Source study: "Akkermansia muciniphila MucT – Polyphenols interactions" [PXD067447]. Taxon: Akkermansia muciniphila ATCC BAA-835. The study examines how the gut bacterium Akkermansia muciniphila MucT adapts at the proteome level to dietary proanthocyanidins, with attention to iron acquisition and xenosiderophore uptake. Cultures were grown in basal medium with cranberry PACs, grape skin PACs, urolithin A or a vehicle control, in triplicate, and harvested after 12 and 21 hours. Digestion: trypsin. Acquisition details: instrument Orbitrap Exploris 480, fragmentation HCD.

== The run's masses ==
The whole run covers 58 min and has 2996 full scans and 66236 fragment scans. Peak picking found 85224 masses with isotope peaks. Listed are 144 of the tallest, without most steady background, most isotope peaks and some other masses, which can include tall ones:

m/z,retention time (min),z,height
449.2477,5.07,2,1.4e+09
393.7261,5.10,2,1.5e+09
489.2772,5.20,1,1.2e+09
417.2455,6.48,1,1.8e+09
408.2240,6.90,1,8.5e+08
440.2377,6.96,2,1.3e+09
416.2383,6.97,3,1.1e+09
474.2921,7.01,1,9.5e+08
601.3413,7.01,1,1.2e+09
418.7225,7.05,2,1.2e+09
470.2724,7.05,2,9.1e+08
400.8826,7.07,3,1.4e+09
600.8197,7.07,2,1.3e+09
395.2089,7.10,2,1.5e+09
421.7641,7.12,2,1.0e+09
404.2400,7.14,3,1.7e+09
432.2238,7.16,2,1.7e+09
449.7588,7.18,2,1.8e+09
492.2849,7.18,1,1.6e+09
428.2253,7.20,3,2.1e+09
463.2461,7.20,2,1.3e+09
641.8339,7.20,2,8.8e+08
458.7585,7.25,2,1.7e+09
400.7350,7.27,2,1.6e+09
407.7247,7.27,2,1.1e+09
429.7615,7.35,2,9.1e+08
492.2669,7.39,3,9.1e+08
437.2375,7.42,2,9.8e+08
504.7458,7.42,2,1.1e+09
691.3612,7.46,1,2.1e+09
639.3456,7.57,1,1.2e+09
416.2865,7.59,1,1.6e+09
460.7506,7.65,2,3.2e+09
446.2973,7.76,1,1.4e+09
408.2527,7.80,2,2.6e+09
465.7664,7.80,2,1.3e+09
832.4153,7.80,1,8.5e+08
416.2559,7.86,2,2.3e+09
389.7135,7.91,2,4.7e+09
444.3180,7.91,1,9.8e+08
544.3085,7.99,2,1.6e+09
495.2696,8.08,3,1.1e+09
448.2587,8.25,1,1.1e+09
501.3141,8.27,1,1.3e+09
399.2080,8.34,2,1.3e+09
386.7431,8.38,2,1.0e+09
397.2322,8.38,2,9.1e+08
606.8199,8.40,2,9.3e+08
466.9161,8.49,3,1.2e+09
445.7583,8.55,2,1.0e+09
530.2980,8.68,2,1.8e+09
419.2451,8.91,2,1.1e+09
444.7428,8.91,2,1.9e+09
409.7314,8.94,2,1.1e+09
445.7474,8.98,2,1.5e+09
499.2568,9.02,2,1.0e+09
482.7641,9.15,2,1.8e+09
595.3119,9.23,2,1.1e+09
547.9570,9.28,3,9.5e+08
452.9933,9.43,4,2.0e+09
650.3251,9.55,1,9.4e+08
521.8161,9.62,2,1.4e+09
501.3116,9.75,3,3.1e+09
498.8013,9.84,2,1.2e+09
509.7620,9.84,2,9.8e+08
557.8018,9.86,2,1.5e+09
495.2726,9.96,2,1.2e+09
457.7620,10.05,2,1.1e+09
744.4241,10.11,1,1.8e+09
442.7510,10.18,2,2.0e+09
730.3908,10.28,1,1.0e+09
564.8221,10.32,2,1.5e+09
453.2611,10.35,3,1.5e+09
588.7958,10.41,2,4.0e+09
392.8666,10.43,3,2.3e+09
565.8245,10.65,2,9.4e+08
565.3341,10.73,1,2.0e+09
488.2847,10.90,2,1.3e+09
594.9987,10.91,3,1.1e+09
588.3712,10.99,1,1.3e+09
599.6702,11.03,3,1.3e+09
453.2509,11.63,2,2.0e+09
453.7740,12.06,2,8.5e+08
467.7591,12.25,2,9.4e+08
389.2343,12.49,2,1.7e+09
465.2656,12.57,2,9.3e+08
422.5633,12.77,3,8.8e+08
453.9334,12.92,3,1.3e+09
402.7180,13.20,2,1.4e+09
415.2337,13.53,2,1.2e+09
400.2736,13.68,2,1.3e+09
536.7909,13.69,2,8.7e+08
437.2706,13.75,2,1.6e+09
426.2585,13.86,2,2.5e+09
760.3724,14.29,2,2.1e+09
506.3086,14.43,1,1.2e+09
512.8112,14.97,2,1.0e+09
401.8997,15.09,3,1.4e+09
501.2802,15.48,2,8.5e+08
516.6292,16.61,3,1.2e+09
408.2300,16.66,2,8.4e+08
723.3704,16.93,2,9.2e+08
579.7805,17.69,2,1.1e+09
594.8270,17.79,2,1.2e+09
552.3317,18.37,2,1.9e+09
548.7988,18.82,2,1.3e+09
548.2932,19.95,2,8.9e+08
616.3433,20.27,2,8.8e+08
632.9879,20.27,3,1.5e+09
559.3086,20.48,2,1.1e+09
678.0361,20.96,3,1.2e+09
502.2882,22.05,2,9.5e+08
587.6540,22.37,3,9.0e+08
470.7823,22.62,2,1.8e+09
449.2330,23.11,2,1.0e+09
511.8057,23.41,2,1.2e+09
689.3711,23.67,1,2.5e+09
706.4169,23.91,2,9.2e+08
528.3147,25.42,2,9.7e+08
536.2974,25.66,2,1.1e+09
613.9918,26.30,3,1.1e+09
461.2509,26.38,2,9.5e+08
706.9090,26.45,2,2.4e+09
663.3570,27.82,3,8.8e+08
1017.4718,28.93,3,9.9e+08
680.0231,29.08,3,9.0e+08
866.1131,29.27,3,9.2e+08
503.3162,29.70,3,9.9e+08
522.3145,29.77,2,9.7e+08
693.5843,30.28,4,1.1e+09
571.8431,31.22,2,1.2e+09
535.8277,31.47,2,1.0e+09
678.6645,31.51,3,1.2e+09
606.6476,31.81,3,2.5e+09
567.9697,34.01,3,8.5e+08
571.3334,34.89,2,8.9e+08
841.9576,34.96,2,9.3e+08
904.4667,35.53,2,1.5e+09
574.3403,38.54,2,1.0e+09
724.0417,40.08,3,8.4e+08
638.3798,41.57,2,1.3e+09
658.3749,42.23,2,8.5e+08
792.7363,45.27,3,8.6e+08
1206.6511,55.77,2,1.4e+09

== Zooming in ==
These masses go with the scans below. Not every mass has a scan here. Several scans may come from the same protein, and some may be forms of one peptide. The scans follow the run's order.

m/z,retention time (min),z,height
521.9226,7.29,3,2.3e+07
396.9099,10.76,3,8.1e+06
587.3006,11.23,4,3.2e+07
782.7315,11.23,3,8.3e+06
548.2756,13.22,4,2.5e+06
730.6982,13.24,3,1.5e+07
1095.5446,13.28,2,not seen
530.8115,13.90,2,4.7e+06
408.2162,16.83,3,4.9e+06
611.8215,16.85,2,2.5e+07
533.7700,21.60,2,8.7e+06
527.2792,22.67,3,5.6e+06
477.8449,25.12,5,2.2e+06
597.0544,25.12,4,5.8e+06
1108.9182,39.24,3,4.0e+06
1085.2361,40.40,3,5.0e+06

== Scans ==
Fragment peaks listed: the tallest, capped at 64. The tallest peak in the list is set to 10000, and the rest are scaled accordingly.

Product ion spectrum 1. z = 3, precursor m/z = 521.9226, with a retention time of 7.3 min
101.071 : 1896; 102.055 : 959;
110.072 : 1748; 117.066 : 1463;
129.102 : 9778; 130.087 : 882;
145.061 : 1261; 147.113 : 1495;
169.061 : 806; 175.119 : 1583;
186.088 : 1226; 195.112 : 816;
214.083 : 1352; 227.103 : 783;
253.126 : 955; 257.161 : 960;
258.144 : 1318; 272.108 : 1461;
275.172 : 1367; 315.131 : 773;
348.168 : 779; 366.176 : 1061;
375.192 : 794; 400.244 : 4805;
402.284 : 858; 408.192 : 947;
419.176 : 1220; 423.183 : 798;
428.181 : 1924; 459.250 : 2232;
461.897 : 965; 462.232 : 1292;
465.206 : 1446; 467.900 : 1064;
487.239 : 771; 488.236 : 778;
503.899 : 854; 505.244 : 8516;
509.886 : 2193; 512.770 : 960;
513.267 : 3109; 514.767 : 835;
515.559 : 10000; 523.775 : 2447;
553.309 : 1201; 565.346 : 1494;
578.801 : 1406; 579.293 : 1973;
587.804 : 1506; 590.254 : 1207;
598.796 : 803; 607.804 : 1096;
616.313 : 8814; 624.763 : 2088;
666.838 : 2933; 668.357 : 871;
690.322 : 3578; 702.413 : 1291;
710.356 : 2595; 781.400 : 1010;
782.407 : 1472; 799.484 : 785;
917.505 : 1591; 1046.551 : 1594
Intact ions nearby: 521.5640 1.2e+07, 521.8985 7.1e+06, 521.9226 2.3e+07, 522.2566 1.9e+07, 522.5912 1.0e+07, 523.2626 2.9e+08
Fragment matches:
175.119 → y1
402.284 → y3
565.346 → y4
702.413 → y5
917.505 → y8
459.250 → y8^2
1046.551 → y9
523.775 → y9^2
587.804 → y10^2
616.313 → y11^2
666.838 → y12^2
710.356 → y13^2
145.061 → b2
514.767 → y9-H2O^2
578.801 → y10-H2O^2
579.293 → y10-NH3^2
607.804 → y11-NH3^2
214.083 → b3-H2O
315.131 → b4-H2O
117.066 → a2
101.071 → imm(Q)
102.055 → imm(E)
110.072 → imm(H)
Putative peptide: GSSTGQEGGTHYVKR
Confidence: secure
Also possible: none
Protein: Signal peptidase I (Amuc_1465, B2UL14)

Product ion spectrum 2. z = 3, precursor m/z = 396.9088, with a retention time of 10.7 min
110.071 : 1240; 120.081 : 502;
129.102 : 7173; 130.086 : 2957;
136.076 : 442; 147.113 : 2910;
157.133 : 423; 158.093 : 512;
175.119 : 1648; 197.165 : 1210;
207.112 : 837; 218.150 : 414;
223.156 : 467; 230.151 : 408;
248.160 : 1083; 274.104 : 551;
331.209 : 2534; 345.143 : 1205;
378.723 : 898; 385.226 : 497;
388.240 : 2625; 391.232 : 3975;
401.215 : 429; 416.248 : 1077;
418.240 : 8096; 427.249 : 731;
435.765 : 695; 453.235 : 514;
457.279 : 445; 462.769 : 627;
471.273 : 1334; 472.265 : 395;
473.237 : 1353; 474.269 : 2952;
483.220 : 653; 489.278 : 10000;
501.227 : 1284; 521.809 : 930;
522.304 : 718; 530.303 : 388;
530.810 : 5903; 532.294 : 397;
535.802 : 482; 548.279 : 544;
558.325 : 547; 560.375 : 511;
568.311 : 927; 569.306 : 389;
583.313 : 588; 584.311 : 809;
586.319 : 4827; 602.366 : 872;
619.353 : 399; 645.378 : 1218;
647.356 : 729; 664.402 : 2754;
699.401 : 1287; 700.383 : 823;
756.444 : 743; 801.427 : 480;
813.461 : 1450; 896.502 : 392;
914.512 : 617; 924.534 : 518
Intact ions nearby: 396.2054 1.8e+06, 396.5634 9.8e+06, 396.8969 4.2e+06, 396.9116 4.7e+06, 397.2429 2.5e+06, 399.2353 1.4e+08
Fragment matches:
147.113 → y1
248.160 → y2
416.248 → y4
474.269 → y8^2
530.810 → y9^2
435.765 → b7^2
471.273 → b8^2
521.809 → b9^2
129.102 → y1-H2O
130.086 → y1-NH3
230.151 → y2-H2O
522.304 → y9-NH3^2
756.444 → b6-NH3
378.723 → b6-NH3^2
427.249 → b7-NH3^2
924.534 → b8-NH3
462.769 → b8-NH3^2
391.232 → precursor-NH3^3
120.081 → imm(F)
Putative peptide: KIVRFEPATK
Confidence: secure
Also possible: none
Protein: Signal peptidase I (Amuc_1465, B2UL14)
Apparently also in the isolation window: IKSEGAIASGVR, 3+, precursor 396.56. Ions: y1 175.119, y3 331.209, y4 418.240, y5 489.278, b6 586.319, b7 699.401

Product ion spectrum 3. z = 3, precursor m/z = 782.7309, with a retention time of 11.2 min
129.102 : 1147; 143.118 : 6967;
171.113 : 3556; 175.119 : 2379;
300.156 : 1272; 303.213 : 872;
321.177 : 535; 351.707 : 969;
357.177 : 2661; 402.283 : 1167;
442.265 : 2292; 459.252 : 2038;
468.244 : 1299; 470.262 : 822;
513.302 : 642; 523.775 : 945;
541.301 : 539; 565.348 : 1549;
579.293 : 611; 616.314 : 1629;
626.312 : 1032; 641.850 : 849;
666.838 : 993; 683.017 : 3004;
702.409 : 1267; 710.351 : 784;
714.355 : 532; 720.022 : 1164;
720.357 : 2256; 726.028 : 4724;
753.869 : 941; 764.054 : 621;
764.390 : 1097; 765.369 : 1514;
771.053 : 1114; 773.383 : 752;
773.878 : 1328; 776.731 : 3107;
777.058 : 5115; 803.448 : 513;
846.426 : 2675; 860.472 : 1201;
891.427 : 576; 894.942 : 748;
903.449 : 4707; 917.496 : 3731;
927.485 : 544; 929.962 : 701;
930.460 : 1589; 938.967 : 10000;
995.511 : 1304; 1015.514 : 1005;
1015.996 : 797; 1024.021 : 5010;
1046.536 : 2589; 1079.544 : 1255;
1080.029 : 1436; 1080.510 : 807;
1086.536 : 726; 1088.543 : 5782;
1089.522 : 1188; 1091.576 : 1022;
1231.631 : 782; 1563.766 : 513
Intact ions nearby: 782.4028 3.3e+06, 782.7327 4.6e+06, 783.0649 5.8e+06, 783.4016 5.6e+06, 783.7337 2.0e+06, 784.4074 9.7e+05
Compared with scan 1, this peptide measures about 782.42 Da heavier. The peaks in common include scan 1's y5, y8, y8^2, y9, y9^2, y11^2, y12^2 and y13^2. Moved by the same mass: that scan's b2 to 927.485 (b10 here).
Fragment matches:
175.119 → y1
303.213 → y2
402.283 → y3
565.348 → y4
702.409 → y5
351.707 → y5^2
803.448 → y6
860.472 → y7
917.496 → y8
459.252 → y8^2
1046.536 → y9
523.775 → y9^2
1231.631 → y11
616.314 → y11^2
666.838 → y12^2
710.351 → y13^2
753.869 → y14^2
1563.766 → y15
846.426 → y16^2
903.449 → y17^2
938.967 → y18^2
995.511 → y19^2
1024.021 → y20^2
683.017 → y20^3
1088.543 → y21^2
726.028 → y21^3
171.113 → b2
300.156 → b3
357.177 → b4
470.262 → b5
541.301 → b6
927.485 → b10
891.427 → b19^2
1086.536 → b22^2
579.293 → y10-NH3^2
773.383 → y15-H2O^2
894.942 → y17-NH3^2
929.962 → y18-H2O^2
930.460 → y18-NH3^2
1015.514 → y20-NH3^2
1079.544 → y21-H2O^2
1080.029 → y21-NH3^2
143.118 → a2
442.265 → a5
513.302 → a6
776.731 → precursor-H2O^3
777.058 → precursor-NH3^3
773.878 → y15-H2O^2 isotope
Putative peptide: GIEGIANKGSSTGQEGGTHYVKR
Confidence: secure
Also possible: none
Protein: Signal peptidase I (Amuc_1465, B2UL14)

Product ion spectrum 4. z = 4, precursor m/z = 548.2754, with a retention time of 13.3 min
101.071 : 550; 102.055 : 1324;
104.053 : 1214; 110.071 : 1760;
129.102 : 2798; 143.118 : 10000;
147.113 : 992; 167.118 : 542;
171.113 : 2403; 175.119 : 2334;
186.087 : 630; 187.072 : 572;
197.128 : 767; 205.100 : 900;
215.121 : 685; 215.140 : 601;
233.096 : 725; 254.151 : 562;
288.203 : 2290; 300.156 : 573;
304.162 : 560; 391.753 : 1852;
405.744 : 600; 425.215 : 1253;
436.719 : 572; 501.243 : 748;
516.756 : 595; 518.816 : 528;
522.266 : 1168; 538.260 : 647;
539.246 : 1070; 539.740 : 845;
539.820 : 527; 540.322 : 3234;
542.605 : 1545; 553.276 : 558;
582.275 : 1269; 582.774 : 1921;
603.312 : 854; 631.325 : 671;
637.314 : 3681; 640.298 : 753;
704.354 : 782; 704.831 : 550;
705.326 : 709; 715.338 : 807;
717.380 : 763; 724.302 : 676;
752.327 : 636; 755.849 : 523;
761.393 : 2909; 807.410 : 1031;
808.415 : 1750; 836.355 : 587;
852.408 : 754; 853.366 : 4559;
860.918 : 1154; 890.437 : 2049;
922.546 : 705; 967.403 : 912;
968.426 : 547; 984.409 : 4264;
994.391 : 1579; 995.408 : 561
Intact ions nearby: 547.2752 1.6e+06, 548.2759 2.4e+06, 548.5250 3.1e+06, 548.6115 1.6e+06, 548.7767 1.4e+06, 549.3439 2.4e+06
Relative to scan 3, the neutral mass is about 156.10 Da lighter. Recurring here: scan 3's b2 and b3. Moved by the same mass, divided by the ion's charge: that scan's y2 to 147.113 (y1 here), y8 to 761.393 (y7 here), y9 to 890.437 (y8 here), y11^2 to 538.260 (y10^2 here), y18^2 to 860.918 (y17^2 here).
Fragment matches:
147.113 → y1
761.393 → y7
890.437 → y8
538.260 → y10^2
860.918 → y17^2
171.113 → b2
300.156 → b3
129.102 → y1-H2O
436.719 → y8-H2O^2
501.243 → y9-NH3^2
852.408 → y17-NH3^2
143.118 → a2
101.071 → imm(Q)
102.055 → imm(E)
110.071 → imm(H)
Putative peptide: GIEGIANKGSSTGQEGGTHYVK
Confidence: probable
Also possible: none
Protein: Signal peptidase I (Amuc_1465, B2UL14)

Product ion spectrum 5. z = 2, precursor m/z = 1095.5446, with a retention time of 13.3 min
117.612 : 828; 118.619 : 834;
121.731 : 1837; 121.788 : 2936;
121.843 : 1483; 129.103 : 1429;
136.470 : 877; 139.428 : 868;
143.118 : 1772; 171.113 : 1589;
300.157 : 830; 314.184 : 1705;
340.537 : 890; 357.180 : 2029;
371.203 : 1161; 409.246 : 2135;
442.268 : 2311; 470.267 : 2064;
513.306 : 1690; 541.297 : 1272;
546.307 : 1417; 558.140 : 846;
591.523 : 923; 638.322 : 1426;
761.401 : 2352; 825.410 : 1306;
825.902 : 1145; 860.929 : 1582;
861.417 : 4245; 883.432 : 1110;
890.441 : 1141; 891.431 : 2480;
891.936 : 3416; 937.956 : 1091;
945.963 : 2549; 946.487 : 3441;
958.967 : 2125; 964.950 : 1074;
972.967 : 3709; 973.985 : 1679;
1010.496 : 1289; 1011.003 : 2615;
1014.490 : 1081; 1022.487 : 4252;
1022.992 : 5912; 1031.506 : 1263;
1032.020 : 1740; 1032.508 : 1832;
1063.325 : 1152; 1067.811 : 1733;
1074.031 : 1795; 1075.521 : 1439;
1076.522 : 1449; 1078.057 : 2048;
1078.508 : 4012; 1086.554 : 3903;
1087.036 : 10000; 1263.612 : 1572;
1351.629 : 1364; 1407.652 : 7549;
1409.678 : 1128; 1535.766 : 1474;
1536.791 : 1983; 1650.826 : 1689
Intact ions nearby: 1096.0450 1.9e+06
The same neutral mass as scan 4, in a different charge state and at about the same time. Recurring here: scan 4's b2, b3, y7, y8 and y17^2.
Fragment matches:
409.246 → y3
546.307 → y4
761.401 → y7
890.441 → y8
1075.521 → y10
1263.612 → y12
1407.652 → y14
1535.766 → y15
825.410 → y16^2
860.929 → y17^2
945.963 → y19^2
1010.496 → y20^2
171.113 → b2
300.157 → b3
357.180 → b4
470.267 → b5
541.297 → b6
891.431 → b19^2
972.967 → b20^2
1022.487 → b21^2
129.103 → y1-H2O
638.322 → b7-NH3
143.118 → a2
442.268 → a5
513.306 → a6
1086.554 → precursor-H2O^2
1087.036 → precursor-NH3^2
314.184 → int ANK
371.203 → int ANKG
891.936 → b19^2 isotope
1011.003 → y20^2 isotope
1022.992 → b21^2 isotope
1076.522 → y10 isotope
Putative peptide: GIEGIANKGSSTGQEGGTHYVK
Confidence: secure
Also possible: none
Protein: Signal peptidase I (Amuc_1465, B2UL14)

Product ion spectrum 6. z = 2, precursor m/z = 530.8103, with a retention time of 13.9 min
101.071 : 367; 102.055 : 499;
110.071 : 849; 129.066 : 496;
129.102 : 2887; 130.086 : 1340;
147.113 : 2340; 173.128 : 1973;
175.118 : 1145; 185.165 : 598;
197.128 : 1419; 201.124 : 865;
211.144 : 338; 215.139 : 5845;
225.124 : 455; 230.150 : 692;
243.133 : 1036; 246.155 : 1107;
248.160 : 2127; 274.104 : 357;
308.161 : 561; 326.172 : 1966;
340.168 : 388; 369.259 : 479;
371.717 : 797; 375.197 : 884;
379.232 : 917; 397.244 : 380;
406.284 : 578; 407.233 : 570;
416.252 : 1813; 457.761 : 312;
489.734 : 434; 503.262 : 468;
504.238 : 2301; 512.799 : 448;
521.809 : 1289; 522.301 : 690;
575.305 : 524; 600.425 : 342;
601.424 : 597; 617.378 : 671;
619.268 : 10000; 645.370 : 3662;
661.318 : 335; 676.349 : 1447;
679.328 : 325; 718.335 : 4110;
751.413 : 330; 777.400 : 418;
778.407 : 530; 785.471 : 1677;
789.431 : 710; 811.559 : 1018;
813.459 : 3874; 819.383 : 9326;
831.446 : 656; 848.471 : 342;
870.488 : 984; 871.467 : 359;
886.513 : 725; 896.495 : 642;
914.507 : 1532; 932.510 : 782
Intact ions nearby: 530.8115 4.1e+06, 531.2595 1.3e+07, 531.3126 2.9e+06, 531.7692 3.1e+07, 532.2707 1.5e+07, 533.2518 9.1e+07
Relative to scan 2, the neutral mass is about 128.10 Da lighter. The peaks in common include scan 2's y1, y2 and y4. Shifted by that mass, divided by the ion's charge: that scan's b7^2 to 371.717 (b6^2 here), b8^2 to 407.233 (b7^2 here), b9^2 to 457.761 (b8^2 here).
Fragment matches:
147.113 → y1
248.160 → y2
416.252 → y4
848.471 → y7
369.259 → b3
645.370 → b5
371.717 → b6^2
813.459 → b7
407.233 → b7^2
914.507 → b8
457.761 → b8^2
129.102 → y1-H2O
130.086 → y1-NH3
230.150 → y2-H2O
831.446 → y7-NH3
896.495 → b8-H2O
185.165 → a2
617.378 → a5
785.471 → a7
886.513 → a8
521.809 → precursor-H2O^2
522.301 → precursor-NH3^2
102.055 → imm(E)
Putative peptide: IVRFEPATK
Confidence: secure
Also possible: none
Protein: Signal peptidase I (Amuc_1465, B2UL14)
Apparently also in the isolation window: EITVDEEAR, 2+, precursor 531.26. Ions: y1 175.118, b2 243.133, y2 246.155, y3 375.197, y4 504.238, y5 619.268, y6 718.335, y7 819.383

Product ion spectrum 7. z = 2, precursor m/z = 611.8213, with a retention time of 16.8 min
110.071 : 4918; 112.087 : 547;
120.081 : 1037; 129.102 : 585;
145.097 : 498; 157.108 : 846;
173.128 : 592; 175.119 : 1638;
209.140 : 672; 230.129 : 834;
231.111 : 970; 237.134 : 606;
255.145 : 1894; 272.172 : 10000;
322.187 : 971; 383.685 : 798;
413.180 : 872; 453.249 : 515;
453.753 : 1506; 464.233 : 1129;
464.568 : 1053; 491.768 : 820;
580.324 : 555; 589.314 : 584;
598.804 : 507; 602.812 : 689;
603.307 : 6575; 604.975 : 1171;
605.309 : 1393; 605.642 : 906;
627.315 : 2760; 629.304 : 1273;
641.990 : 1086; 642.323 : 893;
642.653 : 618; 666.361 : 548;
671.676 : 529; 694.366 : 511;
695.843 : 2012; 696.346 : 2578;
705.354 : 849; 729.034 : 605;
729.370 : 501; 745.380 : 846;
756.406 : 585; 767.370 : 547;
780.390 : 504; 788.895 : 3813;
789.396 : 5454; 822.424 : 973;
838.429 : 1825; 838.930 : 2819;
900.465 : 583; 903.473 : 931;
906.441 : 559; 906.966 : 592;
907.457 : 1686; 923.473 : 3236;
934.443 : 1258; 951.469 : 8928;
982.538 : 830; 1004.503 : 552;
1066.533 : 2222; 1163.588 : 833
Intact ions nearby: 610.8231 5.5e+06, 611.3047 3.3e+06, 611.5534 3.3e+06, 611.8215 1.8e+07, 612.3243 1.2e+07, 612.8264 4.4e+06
Fragment matches:
175.119 → y1
272.172 → y2
756.406 → y6
903.473 → y7
1066.533 → y8
580.324 → b4
694.366 → b5
822.424 → b6
951.469 → b7
157.108 → y1-H2O
255.145 → y2-NH3
934.443 → b7-NH3
923.473 → a7
602.812 → precursor-H2O^2
603.307 → precursor-NH3^2
112.087 → imm(R-NH3)
120.081 → imm(F)
Putative peptide: RYFLNQEPR
Confidence: secure
Also possible: none
Protein: Signal peptidase I (Amuc_1465, B2UL14)

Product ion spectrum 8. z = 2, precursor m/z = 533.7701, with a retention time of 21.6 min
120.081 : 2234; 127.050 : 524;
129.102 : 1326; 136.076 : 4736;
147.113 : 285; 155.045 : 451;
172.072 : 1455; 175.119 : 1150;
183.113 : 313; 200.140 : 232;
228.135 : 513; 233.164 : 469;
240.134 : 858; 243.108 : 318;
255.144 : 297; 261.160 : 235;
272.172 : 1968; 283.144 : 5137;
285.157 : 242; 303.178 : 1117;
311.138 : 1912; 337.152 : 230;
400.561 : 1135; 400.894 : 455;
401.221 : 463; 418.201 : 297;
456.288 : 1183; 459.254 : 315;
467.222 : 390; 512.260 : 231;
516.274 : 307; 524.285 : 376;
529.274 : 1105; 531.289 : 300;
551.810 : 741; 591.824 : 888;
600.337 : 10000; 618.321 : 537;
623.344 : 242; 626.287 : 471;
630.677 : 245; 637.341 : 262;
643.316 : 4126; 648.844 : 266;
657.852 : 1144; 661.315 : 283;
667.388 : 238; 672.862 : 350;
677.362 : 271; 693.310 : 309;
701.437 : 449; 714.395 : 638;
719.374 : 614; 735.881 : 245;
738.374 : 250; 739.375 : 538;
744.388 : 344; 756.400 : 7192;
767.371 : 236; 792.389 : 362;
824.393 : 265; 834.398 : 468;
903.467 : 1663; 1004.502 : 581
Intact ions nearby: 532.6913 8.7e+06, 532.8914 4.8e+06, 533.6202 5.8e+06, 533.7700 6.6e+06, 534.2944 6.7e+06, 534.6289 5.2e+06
Compared with scan 7, the neutral mass is about 156.10 Da lighter. The peaks in common include that scan's y1, y2, y6 and y7.
Fragment matches:
175.119 → y1
272.172 → y2
529.274 → y4
643.316 → y5
756.400 → y6
903.467 → y7
311.138 → b2
255.144 → y2-NH3
626.287 → y5-NH3
739.375 → y6-NH3
283.144 → a2
233.164 → int FL-CO
243.108 → int NQ
261.160 → int FL
120.081 → imm(F)
136.076 → imm(Y)
Putative peptide: YFLNQEPR
Confidence: secure
Also possible: none
Protein: Signal peptidase I (Amuc_1465, B2UL14)
Apparently also in the isolation window: INQKLGLDTSLDQR, 3+, precursor 534.29. Ions: b2 228.135, y2 303.178, y3 418.201, y4 531.289, y5 618.321, y7 834.398, y9 1004.502

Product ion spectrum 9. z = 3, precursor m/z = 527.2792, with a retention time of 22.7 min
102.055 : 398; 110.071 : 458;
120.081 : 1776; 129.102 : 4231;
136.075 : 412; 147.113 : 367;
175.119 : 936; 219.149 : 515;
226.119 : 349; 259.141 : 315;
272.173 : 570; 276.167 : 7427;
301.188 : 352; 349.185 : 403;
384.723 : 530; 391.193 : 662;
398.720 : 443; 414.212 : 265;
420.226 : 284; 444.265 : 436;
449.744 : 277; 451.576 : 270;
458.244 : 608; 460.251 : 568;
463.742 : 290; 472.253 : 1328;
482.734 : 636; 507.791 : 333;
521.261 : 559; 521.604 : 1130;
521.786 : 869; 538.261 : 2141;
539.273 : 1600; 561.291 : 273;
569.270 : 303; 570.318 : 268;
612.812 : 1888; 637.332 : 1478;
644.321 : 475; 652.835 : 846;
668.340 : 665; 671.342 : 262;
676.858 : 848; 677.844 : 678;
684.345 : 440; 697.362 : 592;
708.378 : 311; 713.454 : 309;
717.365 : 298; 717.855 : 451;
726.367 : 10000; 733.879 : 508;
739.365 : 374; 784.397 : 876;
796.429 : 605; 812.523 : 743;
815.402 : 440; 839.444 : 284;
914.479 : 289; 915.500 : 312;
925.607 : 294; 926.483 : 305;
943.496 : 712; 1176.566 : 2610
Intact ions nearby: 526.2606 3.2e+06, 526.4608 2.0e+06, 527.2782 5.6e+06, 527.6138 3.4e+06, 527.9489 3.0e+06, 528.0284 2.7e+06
Fragment matches:
175.119 → y1
276.167 → y2
391.193 → y3
538.261 → y4
637.332 → y5
784.397 → y6
677.844 → y11^2
726.367 → y12^2
697.362 → b6
349.185 → b6^2
796.429 → b7
398.720 → b7^2
943.496 → b8
472.253 → b8^2
521.786 → b9^2
652.835 → b11^2
259.141 → y2-NH3
717.365 → y12-H2O^2
717.855 → y12-NH3^2
463.742 → b8-NH3^2
644.321 → b11-NH3^2
915.500 → a8
521.604 → precursor-NH3^3
569.270 → int PERGE
668.340 → int PERGEV
102.055 → imm(E)
120.081 → imm(F)
Putative peptide: KPERGEVFVFDTR
Confidence: secure
Also possible: none
Protein: Signal peptidase I (Amuc_1465, B2UL14)

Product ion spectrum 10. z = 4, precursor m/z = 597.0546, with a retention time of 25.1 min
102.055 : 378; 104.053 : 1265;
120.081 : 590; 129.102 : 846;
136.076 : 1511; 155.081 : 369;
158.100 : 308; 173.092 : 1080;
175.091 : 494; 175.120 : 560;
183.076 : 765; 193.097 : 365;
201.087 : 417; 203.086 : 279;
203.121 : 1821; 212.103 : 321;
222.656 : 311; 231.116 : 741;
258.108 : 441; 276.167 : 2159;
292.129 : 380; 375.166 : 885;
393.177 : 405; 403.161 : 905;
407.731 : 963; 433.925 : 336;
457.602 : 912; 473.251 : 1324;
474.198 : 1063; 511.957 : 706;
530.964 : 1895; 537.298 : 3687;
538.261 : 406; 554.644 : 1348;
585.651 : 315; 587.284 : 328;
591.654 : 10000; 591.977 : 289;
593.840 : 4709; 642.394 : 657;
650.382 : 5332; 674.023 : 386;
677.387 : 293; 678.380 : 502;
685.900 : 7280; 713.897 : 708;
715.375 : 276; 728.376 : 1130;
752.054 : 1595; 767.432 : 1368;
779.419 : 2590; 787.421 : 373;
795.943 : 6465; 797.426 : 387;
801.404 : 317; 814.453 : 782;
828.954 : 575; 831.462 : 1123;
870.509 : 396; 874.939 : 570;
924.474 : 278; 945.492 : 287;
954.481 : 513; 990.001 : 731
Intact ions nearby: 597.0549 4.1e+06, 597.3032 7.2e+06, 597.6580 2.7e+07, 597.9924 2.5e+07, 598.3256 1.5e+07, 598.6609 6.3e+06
Relative to scan 9, this peptide measures about 805.37 Da heavier. Recurring here: that scan's y1, y2 and y4. Shifted by that mass, divided by the ion's charge: that scan's b7^2 to 801.404 (b13^2 here), b8^2 to 874.939 (b14^2 here), b9^2 to 924.474 (b15^2 here).
Fragment matches:
175.120 → y1
276.167 → y2
538.261 → y4
674.023 → y16^3
728.376 → y17^3
752.054 → y18^3
203.086 → b2
801.404 → b13^2
874.939 → b14^2
924.474 → b15^2
175.091 → a2
102.055 → imm(E)
104.053 → imm(M)
120.081 → imm(F)
136.076 → imm(Y)
Putative peptide: MAYHFRKPERGEVFVFDTR
Confidence: probable
Also possible: none
Protein: Signal peptidase I (Amuc_1465, B2UL14)

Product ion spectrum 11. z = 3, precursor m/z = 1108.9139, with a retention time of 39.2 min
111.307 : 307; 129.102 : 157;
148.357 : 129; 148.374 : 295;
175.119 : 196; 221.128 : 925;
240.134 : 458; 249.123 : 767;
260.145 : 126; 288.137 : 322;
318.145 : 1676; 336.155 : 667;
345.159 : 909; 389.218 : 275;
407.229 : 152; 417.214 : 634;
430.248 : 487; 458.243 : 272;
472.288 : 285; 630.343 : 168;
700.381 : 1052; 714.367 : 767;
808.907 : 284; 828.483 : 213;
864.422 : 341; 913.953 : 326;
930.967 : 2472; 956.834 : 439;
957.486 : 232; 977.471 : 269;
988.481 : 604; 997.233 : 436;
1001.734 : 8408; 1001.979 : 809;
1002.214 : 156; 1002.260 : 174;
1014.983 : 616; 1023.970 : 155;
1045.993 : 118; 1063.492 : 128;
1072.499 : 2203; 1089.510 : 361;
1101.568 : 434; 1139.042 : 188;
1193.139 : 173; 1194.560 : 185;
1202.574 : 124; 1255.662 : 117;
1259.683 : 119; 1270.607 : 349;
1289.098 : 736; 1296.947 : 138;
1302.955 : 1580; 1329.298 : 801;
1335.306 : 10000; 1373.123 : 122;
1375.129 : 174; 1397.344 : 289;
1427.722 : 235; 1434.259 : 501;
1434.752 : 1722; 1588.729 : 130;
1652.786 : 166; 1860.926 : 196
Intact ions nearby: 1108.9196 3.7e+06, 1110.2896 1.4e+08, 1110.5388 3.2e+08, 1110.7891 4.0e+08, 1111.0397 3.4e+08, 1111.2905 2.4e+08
Fragment matches:
175.119 → y1
1101.568 → y9
1434.259 → y26^2
288.137 → b2
345.159 → b3
458.243 → b4
260.145 → a2
430.248 → a4
Putative peptide: LC[Propionamide]GIPGDTLSIQDSQLIVNGKPATEWTIQR
Confidence: uncertain
Also possible: none
Protein: Signal peptidase I (Amuc_1465, B2UL14), if the peptide is right

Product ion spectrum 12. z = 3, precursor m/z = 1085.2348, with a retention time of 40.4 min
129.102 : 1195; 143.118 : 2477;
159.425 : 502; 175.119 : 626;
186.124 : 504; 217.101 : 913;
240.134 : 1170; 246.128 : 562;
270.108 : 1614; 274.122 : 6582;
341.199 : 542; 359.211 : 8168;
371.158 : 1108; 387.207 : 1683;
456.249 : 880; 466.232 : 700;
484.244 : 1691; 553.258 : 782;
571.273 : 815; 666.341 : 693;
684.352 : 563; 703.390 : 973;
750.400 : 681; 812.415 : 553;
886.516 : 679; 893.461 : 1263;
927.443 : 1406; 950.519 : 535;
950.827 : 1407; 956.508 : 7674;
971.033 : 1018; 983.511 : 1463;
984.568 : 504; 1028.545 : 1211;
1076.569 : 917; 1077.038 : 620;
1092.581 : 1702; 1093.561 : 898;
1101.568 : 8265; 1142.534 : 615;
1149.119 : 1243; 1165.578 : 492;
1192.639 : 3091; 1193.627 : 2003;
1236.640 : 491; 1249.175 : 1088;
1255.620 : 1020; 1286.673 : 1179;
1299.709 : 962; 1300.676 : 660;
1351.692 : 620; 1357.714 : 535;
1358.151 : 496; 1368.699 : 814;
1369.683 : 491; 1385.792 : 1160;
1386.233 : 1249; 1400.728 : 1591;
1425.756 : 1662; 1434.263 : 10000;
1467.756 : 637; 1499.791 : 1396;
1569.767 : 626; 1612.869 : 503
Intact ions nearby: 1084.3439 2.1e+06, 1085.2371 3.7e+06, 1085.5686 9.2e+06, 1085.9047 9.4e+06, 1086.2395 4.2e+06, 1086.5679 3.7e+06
Fragment matches:
175.119 → y1
703.390 → y5
1101.568 → y9
1400.728 → y12
1499.791 → y13
750.400 → y13^2
1612.869 → y14
971.033 → y17^2
1028.545 → y18^2
1092.581 → y19^2
1149.119 → y20^2
1192.639 → y21^2
1249.175 → y22^2
1299.709 → y23^2
1434.263 → y26^2
217.101 → b2
274.122 → b3
387.207 → b4
1467.756 → b28-NH3^2
246.128 → a3
359.211 → a4
186.124 → int GK
270.108 → int PGD
371.158 → int PGDT
484.244 → int PGDTL
571.273 → int PGDTLS
Putative peptide: LCGIPGDTLSIQDSQLIVNGKPATEWTIQR
Confidence: secure
Also possible: none
Protein: Signal peptidase I (Amuc_1465, B2UL14)

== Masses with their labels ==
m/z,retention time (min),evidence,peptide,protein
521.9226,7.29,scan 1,GSSTGQEGGTHYVKR,Signal peptidase I (B2UL14)
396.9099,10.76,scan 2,KIVRFEPATK,Signal peptidase I (B2UL14)
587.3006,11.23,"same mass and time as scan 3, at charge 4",GIEGIANKGSSTGQEGGTHYVKR,Signal peptidase I (B2UL14)
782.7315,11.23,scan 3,GIEGIANKGSSTGQEGGTHYVKR,Signal peptidase I (B2UL14)
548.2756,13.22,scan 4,GIEGIANKGSSTGQEGGTHYVK,Signal peptidase I (B2UL14)
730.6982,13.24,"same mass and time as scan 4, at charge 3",GIEGIANKGSSTGQEGGTHYVK,Signal peptidase I (B2UL14)
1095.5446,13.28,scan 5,GIEGIANKGSSTGQEGGTHYVK,Signal peptidase I (B2UL14)
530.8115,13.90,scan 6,IVRFEPATK,Signal peptidase I (B2UL14)
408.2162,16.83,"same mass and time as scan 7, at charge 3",RYFLNQEPR,Signal peptidase I (B2UL14)
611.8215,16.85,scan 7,RYFLNQEPR,Signal peptidase I (B2UL14)
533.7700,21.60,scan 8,YFLNQEPR,Signal peptidase I (B2UL14)
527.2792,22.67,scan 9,KPERGEVFVFDTR,Signal peptidase I (B2UL14)
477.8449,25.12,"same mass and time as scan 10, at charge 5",MAYHFRKPERGEVFVFDTR,Signal peptidase I (B2UL14)
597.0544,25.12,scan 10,MAYHFRKPERGEVFVFDTR,Signal peptidase I (B2UL14)
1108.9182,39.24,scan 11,LC[Propionamide]GIPGDTLSIQDSQLIVNGKPATEWTIQR (only a guess),"Signal peptidase I (B2UL14), if the peptide is right"
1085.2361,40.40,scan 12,LCGIPGDTLSIQDSQLIVNGKPATEWTIQR,Signal peptidase I (B2UL14)

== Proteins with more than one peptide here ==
- Scans 1, 2, 3, 4, 5, 6, 7, 8, 9, 10 and 12: 10 peptides of Signal peptidase I (Amuc_1465, B2UL14). These scans cover residues 187-196, 224-232 and 266-337 of its 431 residues. Scan 11 may belong here too.